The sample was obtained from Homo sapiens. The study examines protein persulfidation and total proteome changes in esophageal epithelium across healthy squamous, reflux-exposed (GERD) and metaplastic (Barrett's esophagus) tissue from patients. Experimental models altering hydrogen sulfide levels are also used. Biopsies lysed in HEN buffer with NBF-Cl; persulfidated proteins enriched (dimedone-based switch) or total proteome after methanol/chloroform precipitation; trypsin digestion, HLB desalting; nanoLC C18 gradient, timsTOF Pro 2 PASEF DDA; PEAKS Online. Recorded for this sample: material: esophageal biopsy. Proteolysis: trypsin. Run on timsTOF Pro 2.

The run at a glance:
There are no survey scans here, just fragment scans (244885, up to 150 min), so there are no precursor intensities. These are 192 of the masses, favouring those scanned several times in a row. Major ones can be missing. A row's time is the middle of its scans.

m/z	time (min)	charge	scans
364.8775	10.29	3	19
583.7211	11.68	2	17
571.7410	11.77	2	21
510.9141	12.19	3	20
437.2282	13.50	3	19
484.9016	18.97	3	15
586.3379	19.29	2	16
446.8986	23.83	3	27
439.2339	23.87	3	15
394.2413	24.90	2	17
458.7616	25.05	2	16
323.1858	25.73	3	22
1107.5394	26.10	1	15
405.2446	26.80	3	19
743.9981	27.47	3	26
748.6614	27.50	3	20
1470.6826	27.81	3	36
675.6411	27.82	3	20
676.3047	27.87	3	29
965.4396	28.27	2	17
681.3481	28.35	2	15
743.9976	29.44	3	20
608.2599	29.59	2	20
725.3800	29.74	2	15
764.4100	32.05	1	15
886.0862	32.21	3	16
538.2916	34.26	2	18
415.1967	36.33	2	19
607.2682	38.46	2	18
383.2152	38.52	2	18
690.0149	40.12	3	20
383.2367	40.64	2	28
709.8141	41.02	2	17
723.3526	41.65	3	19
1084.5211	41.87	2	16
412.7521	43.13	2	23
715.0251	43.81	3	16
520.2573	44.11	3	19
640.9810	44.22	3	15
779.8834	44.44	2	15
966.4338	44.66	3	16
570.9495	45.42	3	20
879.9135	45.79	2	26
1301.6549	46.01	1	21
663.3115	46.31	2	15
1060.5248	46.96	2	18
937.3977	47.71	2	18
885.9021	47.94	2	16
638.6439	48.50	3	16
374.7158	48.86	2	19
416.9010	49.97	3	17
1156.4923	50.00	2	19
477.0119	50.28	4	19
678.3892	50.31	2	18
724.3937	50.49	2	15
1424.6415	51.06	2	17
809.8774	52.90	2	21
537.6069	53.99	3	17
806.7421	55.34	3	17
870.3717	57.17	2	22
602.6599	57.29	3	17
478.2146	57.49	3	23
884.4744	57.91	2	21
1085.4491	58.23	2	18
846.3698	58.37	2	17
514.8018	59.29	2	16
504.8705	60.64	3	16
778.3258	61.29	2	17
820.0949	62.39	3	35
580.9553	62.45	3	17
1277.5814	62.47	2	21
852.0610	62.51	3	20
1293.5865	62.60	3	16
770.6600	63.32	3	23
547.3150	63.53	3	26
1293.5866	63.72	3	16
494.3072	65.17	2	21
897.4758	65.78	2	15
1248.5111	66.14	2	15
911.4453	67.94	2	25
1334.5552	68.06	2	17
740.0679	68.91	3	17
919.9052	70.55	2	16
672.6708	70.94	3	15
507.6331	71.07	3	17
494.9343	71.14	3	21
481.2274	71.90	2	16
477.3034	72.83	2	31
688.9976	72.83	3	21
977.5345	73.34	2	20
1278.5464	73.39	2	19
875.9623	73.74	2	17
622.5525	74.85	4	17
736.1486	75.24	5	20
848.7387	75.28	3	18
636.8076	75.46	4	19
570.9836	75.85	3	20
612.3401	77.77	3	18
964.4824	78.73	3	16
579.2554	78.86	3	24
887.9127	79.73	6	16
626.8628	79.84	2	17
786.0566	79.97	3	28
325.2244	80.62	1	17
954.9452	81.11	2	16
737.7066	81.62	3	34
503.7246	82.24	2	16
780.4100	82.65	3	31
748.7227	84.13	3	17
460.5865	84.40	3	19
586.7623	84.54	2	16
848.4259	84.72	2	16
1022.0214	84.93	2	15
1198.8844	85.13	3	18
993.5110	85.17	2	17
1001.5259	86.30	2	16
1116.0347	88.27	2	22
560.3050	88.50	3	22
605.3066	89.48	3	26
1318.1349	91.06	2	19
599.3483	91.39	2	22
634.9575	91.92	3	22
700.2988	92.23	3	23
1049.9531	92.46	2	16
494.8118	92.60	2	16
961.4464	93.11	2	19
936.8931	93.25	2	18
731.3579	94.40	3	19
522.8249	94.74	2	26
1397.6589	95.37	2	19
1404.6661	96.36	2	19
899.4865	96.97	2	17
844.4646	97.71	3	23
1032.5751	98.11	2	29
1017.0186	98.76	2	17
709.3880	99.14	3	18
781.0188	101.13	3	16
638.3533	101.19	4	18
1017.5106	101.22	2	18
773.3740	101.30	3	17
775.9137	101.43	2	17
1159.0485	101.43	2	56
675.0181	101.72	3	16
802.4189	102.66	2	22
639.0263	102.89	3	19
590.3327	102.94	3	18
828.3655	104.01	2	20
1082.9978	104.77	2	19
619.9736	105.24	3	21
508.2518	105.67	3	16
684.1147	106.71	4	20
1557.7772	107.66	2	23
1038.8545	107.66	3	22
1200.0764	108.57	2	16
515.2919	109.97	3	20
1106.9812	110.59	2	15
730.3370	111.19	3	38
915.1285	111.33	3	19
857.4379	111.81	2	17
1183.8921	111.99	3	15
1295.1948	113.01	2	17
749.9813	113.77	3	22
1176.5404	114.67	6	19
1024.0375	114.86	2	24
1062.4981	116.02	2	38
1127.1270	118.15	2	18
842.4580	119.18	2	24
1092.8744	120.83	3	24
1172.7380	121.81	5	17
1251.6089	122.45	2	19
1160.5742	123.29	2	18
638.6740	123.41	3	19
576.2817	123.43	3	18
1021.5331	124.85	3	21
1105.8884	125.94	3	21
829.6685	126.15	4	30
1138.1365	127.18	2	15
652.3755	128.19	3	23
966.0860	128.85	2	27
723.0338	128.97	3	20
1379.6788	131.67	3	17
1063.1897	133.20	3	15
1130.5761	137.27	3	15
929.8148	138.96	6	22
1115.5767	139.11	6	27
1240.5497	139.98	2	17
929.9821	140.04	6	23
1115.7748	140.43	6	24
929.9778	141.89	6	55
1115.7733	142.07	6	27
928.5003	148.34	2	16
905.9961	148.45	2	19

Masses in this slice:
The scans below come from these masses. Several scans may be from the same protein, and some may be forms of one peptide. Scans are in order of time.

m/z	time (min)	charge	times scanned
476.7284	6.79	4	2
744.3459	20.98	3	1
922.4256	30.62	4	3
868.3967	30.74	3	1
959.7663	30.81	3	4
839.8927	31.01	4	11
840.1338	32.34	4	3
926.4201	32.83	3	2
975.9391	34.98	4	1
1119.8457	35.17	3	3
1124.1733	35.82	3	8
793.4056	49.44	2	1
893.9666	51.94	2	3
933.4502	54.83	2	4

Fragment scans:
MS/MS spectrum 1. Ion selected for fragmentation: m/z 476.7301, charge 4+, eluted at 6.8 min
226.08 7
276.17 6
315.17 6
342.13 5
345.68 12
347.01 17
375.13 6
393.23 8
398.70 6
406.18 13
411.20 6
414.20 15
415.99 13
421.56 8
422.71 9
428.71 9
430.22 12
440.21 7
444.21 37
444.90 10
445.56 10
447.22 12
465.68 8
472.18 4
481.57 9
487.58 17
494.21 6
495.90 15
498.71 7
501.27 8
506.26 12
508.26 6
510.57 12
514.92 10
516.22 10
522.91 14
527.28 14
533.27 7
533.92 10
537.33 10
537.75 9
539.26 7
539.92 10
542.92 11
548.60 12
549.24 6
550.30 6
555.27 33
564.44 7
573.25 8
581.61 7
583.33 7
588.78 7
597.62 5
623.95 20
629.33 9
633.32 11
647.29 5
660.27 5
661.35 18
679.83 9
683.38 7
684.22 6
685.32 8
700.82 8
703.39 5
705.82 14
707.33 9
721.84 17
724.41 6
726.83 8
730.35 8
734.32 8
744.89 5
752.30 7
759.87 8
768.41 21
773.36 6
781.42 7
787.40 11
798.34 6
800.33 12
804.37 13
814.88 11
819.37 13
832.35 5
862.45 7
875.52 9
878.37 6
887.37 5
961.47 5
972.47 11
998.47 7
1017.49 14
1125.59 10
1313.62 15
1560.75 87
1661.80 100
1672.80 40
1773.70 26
Interpreted peaks: 276.17 is y2 | 501.27 is y4 | 629.33 is y5 | 315.17 is y5 2+ | 506.26 is y8 2+ | 730.35 is y11 2+ | 1560.75 is y12 | 1661.80 is y13 | 814.88 is b13 2+ | 768.41 is y6-NH3 | 1313.62 is y10-NH3 | 721.84 is y11-NH3 2+ | 226.08 is b2-NH3
Shortlist:
* NQTTEM[+31.9898]RPERQPQTR (fairly confident)
From: Cornulin (CRNN, Q9UBG3)

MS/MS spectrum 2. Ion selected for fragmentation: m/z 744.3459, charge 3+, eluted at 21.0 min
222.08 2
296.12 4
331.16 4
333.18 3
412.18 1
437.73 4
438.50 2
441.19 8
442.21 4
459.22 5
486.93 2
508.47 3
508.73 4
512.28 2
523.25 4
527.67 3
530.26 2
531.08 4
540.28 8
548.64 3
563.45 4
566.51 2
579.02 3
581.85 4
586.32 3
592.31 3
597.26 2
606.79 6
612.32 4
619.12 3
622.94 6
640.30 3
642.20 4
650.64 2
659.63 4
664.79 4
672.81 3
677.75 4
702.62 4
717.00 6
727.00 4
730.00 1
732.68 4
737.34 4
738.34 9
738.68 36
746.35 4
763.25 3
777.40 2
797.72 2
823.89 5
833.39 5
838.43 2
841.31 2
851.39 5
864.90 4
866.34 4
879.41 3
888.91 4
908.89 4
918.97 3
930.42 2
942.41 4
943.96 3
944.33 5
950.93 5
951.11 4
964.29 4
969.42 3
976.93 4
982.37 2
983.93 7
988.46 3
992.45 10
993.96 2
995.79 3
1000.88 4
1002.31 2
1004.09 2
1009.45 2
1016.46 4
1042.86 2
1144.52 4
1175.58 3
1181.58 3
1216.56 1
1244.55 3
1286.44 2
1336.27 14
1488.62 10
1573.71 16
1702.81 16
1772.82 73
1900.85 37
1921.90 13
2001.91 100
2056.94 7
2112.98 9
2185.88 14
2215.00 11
Interpreted peaks: 333.18 is y3 | 1144.52 is y10 | 672.81 is y12 2+ | 1573.71 is y14 | 851.39 is y16 2+ | 1772.82 is y17 | 1900.85 is y18 | 950.93 is y18 2+ | 2001.91 is y19 | 331.16 is b3 | 459.22 is b4 | 530.26 is b5 | 988.46 is b10 | 1216.56 is b12 | 2056.94 is b20 | 942.41 is y18-NH3 2+ | 992.45 is y19-H2O 2+ | 2112.98 is y20-NH3 | 640.30 is b7-H2O | 738.34 is prec-H2O 3+ | 738.68 is prec-NH3 3+
Shortlist:
* TQTQAGATQTVEQDSSHQTGR (fairly confident)
From: Cornulin (CRNN, Q9UBG3)

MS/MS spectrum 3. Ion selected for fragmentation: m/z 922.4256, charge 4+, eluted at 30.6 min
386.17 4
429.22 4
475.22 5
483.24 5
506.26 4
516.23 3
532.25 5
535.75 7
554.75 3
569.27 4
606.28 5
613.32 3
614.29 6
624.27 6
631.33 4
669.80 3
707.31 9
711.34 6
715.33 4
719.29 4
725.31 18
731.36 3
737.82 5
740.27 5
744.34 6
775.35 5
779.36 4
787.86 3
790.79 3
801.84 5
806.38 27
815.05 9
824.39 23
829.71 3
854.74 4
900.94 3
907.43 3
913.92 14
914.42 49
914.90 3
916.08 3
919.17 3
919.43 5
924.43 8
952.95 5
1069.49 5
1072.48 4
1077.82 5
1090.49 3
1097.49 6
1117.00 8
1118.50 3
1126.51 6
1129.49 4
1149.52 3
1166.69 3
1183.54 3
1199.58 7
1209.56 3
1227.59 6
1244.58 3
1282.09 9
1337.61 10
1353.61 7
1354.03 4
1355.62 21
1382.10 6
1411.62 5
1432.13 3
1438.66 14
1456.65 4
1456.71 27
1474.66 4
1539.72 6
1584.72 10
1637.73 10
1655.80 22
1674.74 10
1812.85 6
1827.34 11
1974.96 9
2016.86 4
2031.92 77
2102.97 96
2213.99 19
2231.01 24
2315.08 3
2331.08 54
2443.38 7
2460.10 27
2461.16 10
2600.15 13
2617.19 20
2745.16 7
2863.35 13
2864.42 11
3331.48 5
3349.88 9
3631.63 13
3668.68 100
Interpreted peaks: none
Shortlist: no reliable match

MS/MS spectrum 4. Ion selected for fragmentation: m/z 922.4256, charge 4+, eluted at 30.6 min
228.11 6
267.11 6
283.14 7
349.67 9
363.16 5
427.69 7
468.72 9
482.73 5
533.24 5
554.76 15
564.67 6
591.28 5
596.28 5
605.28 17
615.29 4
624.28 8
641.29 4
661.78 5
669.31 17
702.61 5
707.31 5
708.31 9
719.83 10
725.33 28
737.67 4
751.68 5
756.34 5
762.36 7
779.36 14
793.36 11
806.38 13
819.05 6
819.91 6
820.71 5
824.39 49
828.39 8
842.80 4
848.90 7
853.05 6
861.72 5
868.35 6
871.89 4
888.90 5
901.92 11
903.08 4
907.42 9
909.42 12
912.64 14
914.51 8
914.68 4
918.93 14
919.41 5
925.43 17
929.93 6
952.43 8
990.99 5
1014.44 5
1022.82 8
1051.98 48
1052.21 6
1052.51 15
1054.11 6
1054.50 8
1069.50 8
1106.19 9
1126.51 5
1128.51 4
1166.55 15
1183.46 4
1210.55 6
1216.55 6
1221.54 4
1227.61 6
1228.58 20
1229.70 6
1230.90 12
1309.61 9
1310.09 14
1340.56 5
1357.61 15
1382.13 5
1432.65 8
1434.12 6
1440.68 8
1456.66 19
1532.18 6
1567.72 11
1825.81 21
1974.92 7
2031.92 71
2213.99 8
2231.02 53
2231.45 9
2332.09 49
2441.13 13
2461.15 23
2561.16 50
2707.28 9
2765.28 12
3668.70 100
Interpreted peaks: 901.92 is y16 2+ | 1974.92 is y18 | 2031.92 is y19 | 1051.98 is y20 2+ | 2231.02 is y21 | 2332.09 is y22 | 1166.55 is y22 2+ | 820.71 is y23 3+ | 2561.16 is y24 | 1309.61 is y25 2+ | 624.28 is b6 | 725.33 is b7 | 363.16 is b7 2+ | 824.39 is b8 | 925.43 is b9 | 1069.50 is b11 | 1126.51 is b12 | 1456.66 is b15 | 828.39 is b17 2+ | 2213.99 is y21-NH3 | 707.31 is b7-H2O | 806.38 is b8-H2O | 907.42 is b9-H2O | 482.73 is b10-H2O 2+ | 554.76 is b12-H2O 2+ | 1210.55 is b13-NH3 | 605.28 is b13-H2O 2+ | 669.31 is b14-H2O 2+ | 719.83 is b15-H2O 2+ | 1567.72 is b16-NH3 | 596.28 is a6
Shortlist:
* AHQTGETVTGSGTQTQAGATQTVE[+14.0157]QDSSHQTGRTSK (doubtful)
* AHQTGETVTGSGTQTQAGATQTVEQDSSHQTGR[+14.0157]TSK (doubtful)
* AHQTGETVTGSGTQTQAGATQTVEQD[+14.0157]SSHQTGRTSK (doubtful)
Localization is not certain.
From: Cornulin (CRNN, Q9UBG3), if the peptide is right

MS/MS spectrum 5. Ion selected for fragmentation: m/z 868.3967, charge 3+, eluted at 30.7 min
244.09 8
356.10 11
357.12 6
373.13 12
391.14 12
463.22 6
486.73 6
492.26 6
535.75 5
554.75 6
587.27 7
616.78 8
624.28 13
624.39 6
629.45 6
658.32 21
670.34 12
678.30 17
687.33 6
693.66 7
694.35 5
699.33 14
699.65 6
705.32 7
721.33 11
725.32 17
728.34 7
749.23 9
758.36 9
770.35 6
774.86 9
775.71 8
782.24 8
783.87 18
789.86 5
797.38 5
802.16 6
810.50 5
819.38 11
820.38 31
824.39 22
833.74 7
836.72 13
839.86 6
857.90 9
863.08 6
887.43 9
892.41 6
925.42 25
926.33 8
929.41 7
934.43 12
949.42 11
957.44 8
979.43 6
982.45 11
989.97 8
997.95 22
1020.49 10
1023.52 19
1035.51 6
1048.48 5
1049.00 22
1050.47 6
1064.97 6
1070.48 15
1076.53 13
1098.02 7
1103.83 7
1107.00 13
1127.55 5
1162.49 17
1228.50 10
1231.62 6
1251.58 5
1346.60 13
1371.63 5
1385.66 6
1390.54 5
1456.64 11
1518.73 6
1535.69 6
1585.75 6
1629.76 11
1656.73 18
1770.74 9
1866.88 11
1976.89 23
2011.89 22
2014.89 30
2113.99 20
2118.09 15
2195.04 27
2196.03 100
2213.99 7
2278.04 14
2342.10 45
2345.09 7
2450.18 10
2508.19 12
Interpreted peaks: 391.14 is y3 | 820.38 is y7 | 624.28 is b6 | 725.32 is b7 | 824.39 is b8 | 925.42 is b9 | 463.22 is b9 2+ | 982.45 is b10 | 678.30 is b14 2+ | 1456.64 is b15 | 892.41 is b19 2+ | 2113.99 is b22 | 1107.00 is b23 2+ | 2342.10 is b24 | 244.09 is y2-H2O | 373.13 is y3-H2O | 554.75 is b12-H2O 2+ | 783.87 is b16-H2O 2+ | 819.38 is b17-H2O 2+ | 1866.88 is b20-H2O | 934.43 is b20-NH3 2+ | 997.95 is b21-H2O 2+ | 1048.48 is b22-H2O 2+ | 2195.04 is b23-H2O | 2196.03 is b23-NH3 | 1098.02 is b23-H2O 2+
Shortlist:
* AHQTGETVTGSGTQTQAGATQTVEQD (fairly confident)
From: Cornulin (CRNN, Q9UBG3)

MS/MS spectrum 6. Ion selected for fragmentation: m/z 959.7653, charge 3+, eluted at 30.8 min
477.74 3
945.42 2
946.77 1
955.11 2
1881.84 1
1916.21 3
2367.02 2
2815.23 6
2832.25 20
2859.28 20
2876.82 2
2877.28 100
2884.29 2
Interpreted peaks: 2877.28 is prec
Shortlist:
* SQTSQAVTGGHTQIQAGSHTETVEQDR with an aluminium ion in place of three protons (+23.958 Da); the site is not settled (tentative)
From: Cornulin (CRNN, Q9UBG3), if the peptide is right

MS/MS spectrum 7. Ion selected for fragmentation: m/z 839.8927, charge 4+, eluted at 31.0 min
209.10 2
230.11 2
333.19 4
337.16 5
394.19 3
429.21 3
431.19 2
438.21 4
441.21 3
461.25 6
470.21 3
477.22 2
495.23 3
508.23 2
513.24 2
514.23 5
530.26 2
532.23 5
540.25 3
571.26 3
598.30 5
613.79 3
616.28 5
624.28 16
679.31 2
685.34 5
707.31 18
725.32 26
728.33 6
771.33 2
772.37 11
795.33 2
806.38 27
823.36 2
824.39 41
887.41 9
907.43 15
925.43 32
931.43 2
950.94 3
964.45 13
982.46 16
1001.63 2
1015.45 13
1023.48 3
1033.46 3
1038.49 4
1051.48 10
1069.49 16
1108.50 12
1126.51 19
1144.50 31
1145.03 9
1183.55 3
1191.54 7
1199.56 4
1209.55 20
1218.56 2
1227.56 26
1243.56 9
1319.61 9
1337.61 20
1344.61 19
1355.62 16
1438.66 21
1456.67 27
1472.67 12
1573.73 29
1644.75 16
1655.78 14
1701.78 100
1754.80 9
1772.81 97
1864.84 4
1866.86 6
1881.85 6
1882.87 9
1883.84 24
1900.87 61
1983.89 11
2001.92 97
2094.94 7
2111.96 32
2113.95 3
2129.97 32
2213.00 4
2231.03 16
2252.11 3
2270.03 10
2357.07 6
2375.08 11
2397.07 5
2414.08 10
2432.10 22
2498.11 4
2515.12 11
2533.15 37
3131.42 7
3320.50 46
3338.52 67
Compared with scan 5, this peptide measures about 753.37 Da heavier. Recurring here: scan 5's b6, b7, b8, b9, b10, b15 and b22. Shifted by that mass: that scan's y3 to 1144.50 (y10 here), y7 to 1573.73 (y14 here).
Interpreted peaks: 333.19 is y3 | 461.25 is y4 | 598.30 is y5 | 685.34 is y6 | 772.37 is y7 | 1015.45 is y9 | 508.23 is y9 2+ | 1144.50 is y10 | 1243.56 is y11 | 1344.61 is y12 | 1472.67 is y13 | 1573.73 is y14 | 1644.75 is y15 | 1701.78 is y16 | 1772.81 is y17 | 1900.87 is y18 | 950.94 is y18 2+ | 2001.92 is y19 | 2129.97 is y20 | 2231.03 is y21 | 2375.08 is y23 | 2432.10 is y24 | 2533.15 is y25 | 209.10 is b2 | 337.16 is b3 | 438.21 is b4 | 495.23 is b5 | 624.28 is b6 | 725.32 is b7 | 824.39 is b8 | 925.43 is b9 | 982.46 is b10 | 1069.49 is b11 | 1126.51 is b12 | 1227.56 is b13 | 1355.62 is b14 | 1456.67 is b15 | 1655.78 is b17 | 2113.95 is b22 | 728.33 is y13-NH3 2+ | 1754.80 is y17-H2O | 1882.87 is y18-H2O | 1883.84 is y18-NH3 | 1983.89 is y19-H2O | 2111.96 is y20-H2O | 2270.03 is y22-H2O | 2357.07 is y23-H2O | 2414.08 is y24-H2O | 2515.12 is y25-H2O | 3131.42 is y31-NH3 | 477.22 is b5-H2O | 707.31 is b7-H2O | 806.38 is b8-H2O | 907.43 is b9-H2O | 964.45 is b10-H2O | 1051.48 is b11-H2O | 1108.50 is b12-H2O | 1209.55 is b13-H2O | 1337.61 is b14-H2O | 1438.66 is b15-H2O | 1866.86 is b20-H2O | 1199.56 is a13 | 230.11 is int QT
Shortlist:
* AHQTGETVTGSGTQTQAGATQTVEQDSSHQTGR (fairly confident)
* HAQTGETVTGSGTQTQAGATQTVEQDSSHQTGR (doubtful)
Two adjacent residues could be the other way round.
From: Cornulin (CRNN, Q9UBG3)

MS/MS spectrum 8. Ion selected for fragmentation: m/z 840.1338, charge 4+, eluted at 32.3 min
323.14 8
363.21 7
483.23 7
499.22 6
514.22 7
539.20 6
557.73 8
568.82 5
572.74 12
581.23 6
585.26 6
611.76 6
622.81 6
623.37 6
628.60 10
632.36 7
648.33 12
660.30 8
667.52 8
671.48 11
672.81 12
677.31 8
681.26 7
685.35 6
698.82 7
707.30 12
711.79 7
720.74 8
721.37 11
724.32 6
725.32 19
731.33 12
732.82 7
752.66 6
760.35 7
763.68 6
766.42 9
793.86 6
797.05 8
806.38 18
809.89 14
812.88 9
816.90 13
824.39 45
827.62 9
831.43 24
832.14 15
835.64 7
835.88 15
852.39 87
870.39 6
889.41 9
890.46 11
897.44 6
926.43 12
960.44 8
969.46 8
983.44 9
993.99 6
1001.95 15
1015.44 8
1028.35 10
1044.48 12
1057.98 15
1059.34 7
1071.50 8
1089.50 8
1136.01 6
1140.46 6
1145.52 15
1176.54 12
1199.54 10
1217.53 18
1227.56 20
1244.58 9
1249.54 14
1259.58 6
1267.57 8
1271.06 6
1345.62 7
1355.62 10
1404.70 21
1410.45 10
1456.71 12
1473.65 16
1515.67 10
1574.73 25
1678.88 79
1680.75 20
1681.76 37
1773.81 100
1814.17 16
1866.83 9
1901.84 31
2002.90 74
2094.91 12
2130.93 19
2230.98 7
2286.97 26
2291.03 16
Compared with scan 7, this peptide measures about 0.96 Da heavier. Shared peaks include that scan's b7, b8, b13, b14, y6 and y9. Moved by the same mass: scan 7's y13 to 1473.65, y17 to 1773.81, y18 to 1901.84, y19 to 2002.90, y20 to 2130.93.
Interpreted peaks: 685.35 is y6 | 1015.44 is y9 | 672.81 is y12 2+ | 1473.65 is y13 | 1574.73 is y14 | 1773.81 is y17 | 1901.84 is y18 | 2002.90 is y19 | 1001.95 is y19 2+ | 2130.93 is y20 | 763.68 is y22 3+ | 1267.57 is y25 2+ | 725.32 is b7 | 824.39 is b8 | 1227.56 is b13 | 1355.62 is b14 | 1057.98 is b22 2+ | 499.22 is y9-H2O 2+ | 1136.01 is y22-H2O 2+ | 707.30 is b7-H2O | 806.38 is b8-H2O | 483.23 is b10-NH3 2+ | 1866.83 is b20-H2O | 835.64 is prec-H2O 4+ | 835.88 is prec-NH3 4+
Shortlist:
* AHQTGETVTGSGTQTQAGATQ[+0.9840]TVEQDSSHQTGR (fairly confident)
From: Cornulin (CRNN, Q9UBG3)

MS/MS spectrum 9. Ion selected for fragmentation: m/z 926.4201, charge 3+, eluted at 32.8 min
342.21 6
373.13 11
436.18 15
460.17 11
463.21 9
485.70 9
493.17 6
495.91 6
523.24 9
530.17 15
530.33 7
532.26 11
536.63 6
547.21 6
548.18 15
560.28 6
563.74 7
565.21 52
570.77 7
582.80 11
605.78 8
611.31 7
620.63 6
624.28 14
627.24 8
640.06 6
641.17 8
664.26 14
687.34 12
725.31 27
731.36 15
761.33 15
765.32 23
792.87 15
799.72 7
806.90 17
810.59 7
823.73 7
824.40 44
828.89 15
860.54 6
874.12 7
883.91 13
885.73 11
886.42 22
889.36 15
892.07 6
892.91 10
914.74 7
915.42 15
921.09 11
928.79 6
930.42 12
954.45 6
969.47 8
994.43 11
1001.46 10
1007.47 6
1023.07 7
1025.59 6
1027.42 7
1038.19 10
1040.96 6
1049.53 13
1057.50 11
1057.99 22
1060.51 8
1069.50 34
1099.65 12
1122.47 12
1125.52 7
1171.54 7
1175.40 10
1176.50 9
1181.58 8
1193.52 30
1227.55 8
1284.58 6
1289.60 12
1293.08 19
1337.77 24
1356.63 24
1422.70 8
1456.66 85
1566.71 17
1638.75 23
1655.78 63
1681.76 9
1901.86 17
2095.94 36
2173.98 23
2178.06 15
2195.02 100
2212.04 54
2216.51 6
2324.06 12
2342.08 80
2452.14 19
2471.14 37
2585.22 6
Compared with scan 5, this peptide measures about 174.07 Da heavier. Shared peaks include that scan's b6, b7, b8, b15 and b24. Moved by the same mass: that scan's y3 to 565.21 (y5 here), y7 to 994.43 (y9 here).
Interpreted peaks: 436.18 is y4 | 565.21 is y5 | 765.32 is y7 | 994.43 is y9 | 1122.47 is y11 | 1193.52 is y12 | 624.28 is b6 | 725.31 is b7 | 824.40 is b8 | 1069.50 is b11 | 1227.55 is b13 | 1456.66 is b15 | 792.87 is b16 2+ | 1655.78 is b17 | 1057.50 is b22 2+ | 2342.08 is b24 | 1171.54 is b24 2+ | 2585.22 is b26 | 1293.08 is b26 2+ | 547.21 is y5-H2O | 548.18 is y5-NH3 | 1176.50 is y12-NH3 | 605.78 is b13-NH3 2+ | 1566.71 is b16-H2O | 1638.75 is b17-NH3 | 883.91 is b19-NH3 2+ | 2095.94 is b22-H2O | 2195.02 is b23-H2O | 2324.06 is b24-H2O | 2452.14 is b25-H2O | 1284.58 is b26-NH3 2+ | 373.13 is int EQD
Shortlist:
* AHQTGETVTGSGTQTQAGATQTVEQDSS (confident)
From: Cornulin (CRNN, Q9UBG3)

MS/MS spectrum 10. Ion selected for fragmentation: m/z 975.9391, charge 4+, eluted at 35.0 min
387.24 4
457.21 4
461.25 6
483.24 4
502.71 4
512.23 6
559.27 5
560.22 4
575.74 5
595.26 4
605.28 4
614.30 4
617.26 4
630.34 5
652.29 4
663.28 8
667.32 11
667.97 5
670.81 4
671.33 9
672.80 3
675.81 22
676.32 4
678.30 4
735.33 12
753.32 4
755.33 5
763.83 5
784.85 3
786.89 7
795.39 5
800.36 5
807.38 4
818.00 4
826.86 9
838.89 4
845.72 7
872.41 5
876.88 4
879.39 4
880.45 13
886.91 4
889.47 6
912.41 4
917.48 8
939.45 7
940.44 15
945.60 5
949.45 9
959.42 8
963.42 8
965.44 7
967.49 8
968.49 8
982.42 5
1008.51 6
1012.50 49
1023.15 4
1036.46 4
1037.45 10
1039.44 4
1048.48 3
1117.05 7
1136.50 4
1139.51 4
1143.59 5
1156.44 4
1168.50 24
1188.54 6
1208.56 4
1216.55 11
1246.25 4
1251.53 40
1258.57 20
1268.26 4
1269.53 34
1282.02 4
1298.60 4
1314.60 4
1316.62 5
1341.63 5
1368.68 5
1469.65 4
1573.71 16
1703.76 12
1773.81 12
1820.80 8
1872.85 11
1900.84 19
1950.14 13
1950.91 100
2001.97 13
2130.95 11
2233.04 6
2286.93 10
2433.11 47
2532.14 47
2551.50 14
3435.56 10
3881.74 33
Interpreted peaks: 461.25 is y4 | 672.80 is y12 2+ | 1573.71 is y14 | 886.91 is y17 2+ | 1900.84 is y18 | 667.97 is y19 3+ | 1216.55 is y24 2+ | 1316.62 is y26 2+ | 753.32 is b6 | 982.42 is b8 | 1039.44 is b9 | 1168.50 is b10 | 1269.53 is b11 | 1469.65 is b13 | 735.33 is b13 2+ | 763.83 is b14 2+ | 807.38 is b15 2+ | 667.32 is y6-H2O | 755.33 is y7-NH3 | 1258.57 is y25-NH3 2+ | 575.74 is b10-H2O 2+ | 1251.53 is b11-H2O | 675.81 is b12-H2O 2+ | 826.86 is b16-H2O 2+
Shortlist:
* EQDRAH[+15.9949]QTGETVTGSGTQTQAGATQTVEQDSSHQTGR (doubtful)
From: Cornulin (CRNN, Q9UBG3), if the peptide is right

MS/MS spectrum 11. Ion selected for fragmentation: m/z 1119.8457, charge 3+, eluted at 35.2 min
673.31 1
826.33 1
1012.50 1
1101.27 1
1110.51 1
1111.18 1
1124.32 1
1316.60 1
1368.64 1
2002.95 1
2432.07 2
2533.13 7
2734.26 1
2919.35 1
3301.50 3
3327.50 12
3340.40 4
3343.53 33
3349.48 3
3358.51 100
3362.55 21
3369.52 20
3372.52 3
Interpreted peaks: 2432.07 is y24 | 2533.13 is y25 | 1316.60 is y26 2+ | 2919.35 is y29
Shortlist:
* AHQTGETVTGSGTQTQAGATQTVEQDSSHQTGR with an M+1 precursor (tentative)
From: Cornulin (CRNN, Q9UBG3), if the peptide is right

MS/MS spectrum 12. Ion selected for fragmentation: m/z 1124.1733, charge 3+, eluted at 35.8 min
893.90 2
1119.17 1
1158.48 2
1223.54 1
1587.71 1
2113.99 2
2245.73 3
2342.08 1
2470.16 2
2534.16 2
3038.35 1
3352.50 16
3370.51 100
Interpreted peaks: none
Shortlist: unidentified

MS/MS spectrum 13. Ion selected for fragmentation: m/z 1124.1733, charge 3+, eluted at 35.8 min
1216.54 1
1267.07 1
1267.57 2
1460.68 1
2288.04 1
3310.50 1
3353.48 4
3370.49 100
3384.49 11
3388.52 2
Interpreted peaks: 2288.04 is y22 | 1216.54 is y24 2+ | 1267.07 is y25 2+ | 1267.57 is y25 2+ isotope
Shortlist:
* AHQTGE[+14.0157]TVTGSGTQTQAGATQTVEQDSSHQTGR (doubtful)
From: Cornulin (CRNN, Q9UBG3), if the peptide is right

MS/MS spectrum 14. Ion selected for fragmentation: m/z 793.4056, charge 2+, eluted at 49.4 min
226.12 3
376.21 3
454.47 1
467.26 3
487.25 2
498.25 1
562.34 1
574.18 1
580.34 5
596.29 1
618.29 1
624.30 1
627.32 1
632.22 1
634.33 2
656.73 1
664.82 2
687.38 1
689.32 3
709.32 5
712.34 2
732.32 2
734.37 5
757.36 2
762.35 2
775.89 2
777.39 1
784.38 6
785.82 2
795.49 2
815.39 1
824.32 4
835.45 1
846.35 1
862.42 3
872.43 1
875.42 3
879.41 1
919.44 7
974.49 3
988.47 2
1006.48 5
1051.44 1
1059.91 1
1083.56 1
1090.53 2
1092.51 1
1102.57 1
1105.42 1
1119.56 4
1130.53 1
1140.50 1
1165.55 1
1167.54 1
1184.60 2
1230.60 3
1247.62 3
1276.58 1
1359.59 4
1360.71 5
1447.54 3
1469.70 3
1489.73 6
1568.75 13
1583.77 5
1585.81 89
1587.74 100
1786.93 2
Interpreted peaks: 734.37 is y6 | 862.42 is y7 | 919.44 is y8 | 1006.48 is y9 | 1119.56 is y10 | 1247.62 is y11 | 1360.71 is y12 | 226.12 is b2 | 467.26 is b4 | 580.34 is b5 | 487.25 is y4-NH3 | 988.47 is y9-H2O | 1230.60 is y11-NH3 | 562.34 is b5-H2O | 1585.81 is prec
Shortlist:
* PQIQLSGQTEQTQK (fairly confident)
From: Cornulin (CRNN, Q9UBG3)

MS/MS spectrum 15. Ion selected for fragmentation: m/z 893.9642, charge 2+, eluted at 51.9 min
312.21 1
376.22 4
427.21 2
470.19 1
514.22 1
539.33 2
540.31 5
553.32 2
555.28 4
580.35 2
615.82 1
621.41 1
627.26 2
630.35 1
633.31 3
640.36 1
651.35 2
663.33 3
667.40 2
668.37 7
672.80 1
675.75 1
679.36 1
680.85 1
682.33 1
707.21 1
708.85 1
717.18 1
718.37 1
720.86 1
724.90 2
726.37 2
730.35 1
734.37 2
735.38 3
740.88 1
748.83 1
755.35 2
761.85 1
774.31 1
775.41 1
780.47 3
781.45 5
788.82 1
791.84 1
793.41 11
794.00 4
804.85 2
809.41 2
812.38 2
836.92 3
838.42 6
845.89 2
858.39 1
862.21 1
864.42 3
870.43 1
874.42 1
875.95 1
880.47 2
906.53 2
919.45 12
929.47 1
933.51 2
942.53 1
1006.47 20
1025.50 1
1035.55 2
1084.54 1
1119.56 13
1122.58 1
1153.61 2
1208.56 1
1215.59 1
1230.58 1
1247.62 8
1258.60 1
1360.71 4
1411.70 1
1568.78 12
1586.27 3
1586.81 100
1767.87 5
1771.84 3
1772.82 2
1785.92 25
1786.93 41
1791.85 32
Relative to scan 14, this peptide measures about 201.12 Da heavier. Recurring here: that scan's y6, y8, y9, y10, y11 and y12. Shifted by that mass: scan 14's b4 to 668.37 (b6 here), b5 to 781.45 (b7 here).
Interpreted peaks: 376.22 is y3 | 633.31 is y5 | 734.37 is y6 | 919.45 is y8 | 1006.47 is y9 | 1119.56 is y10 | 1247.62 is y11 | 1360.71 is y12 | 680.85 is y12 2+ | 1586.81 is y14 | 540.31 is b5 | 668.37 is b6 | 781.45 is b7 | 1411.70 is b13 | 1230.58 is y11-NH3 | 1568.78 is y14-H2O | 1035.55 is b10-H2O | 1786.93 is prec
Shortlist:
* ISPQ[+0.9840]IQLSGQTEQTQK (fairly confident)
From: Cornulin (CRNN, Q9UBG3)

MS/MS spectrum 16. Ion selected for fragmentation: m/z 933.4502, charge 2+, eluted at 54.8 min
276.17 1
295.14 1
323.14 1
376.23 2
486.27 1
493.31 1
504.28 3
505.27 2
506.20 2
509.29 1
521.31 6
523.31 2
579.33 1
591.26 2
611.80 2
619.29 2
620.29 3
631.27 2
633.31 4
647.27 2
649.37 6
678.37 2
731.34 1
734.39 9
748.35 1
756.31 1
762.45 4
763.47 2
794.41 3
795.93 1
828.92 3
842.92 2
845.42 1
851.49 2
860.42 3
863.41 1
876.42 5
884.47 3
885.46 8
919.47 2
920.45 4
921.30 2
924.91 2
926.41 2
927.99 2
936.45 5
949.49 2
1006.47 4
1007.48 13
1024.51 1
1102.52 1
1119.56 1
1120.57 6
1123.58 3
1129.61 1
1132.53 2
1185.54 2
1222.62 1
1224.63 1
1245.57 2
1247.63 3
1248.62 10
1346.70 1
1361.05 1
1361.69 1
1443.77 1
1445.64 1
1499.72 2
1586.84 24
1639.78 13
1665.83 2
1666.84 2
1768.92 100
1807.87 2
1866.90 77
Relative to scan 15, this peptide measures about 78.97 Da heavier. The peaks in common include that scan's y5, y9, y10 and y11. Shifted by that mass: that scan's b5 to 619.29, b7 to 860.42.
Interpreted peaks: 504.28 is y4 | 633.31 is y5 | 1006.47 is y9 | 1119.56 is y10 | 1247.63 is y11 | 506.20 is b4 | 619.29 is b5 | 860.42 is b7 | 1132.53 is b10 | 486.27 is y4-H2O | 1102.52 is y10-NH3 | 521.31 is b5-H3PO4 | 649.37 is b6-H3PO4 | 762.45 is b7-H3PO4 | 884.47 is prec-H3PO4 2+
Shortlist:
* IS[+79.9663]PQIQLSGQTEQTQK (leaning)
From: Cornulin (CRNN, Q9UBG3), if the peptide is right

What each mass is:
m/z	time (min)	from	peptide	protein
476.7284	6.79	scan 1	NQTTEM[+31.9898]RPERQPQTR	CRNN
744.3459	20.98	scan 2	TQTQAGATQTVEQDSSHQTGR	CRNN
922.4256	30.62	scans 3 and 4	AHQTGETVTGSGTQTQAGATQTVE[+14.0157]QDSSHQTGRTSK (only a guess)	CRNN, if the peptide is right
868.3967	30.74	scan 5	AHQTGETVTGSGTQTQAGATQTVEQD	CRNN
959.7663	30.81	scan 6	SQTSQAVTGGHTQIQAGSHTETVEQDR and an aluminium ion in place of three protons (+23.958 Da), position not fixed by the fragments (only a guess)	CRNN, if the peptide is right
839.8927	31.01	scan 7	AHQTGETVTGSGTQTQAGATQTVEQDSSHQTGR	CRNN
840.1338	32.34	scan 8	AHQTGETVTGSGTQTQAGATQ[+0.9840]TVEQDSSHQTGR	CRNN
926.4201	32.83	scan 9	AHQTGETVTGSGTQTQAGATQTVEQDSS	CRNN
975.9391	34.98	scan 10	EQDRAH[+15.9949]QTGETVTGSGTQTQAGATQTVEQDSSHQTGR (only a guess)	CRNN, if the peptide is right
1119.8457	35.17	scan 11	AHQTGETVTGSGTQTQAGATQTVEQDSSHQTGR with an M+1 precursor (uncertain)	CRNN, if the peptide is right
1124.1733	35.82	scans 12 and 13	AHQTGE[+14.0157]TVTGSGTQTQAGATQTVEQDSSHQTGR (only a guess)	CRNN, if the peptide is right
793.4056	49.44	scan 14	PQIQLSGQTEQTQK	CRNN
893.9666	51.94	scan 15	ISPQ[+0.9840]IQLSGQTEQTQK	CRNN
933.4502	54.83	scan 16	IS[+79.9663]PQIQLSGQTEQTQK (uncertain)	CRNN, if the peptide is right

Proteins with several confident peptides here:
- Scans 1, 2, 5, 7, 8, 9, 14 and 15: 7 peptides of Cornulin (CRNN, Q9UBG3). These scans cover residues 179-194, 201-215 and 220-252 of its 495 residues. Scans 4, 6, 10, 11, 13 and 16 may belong here too.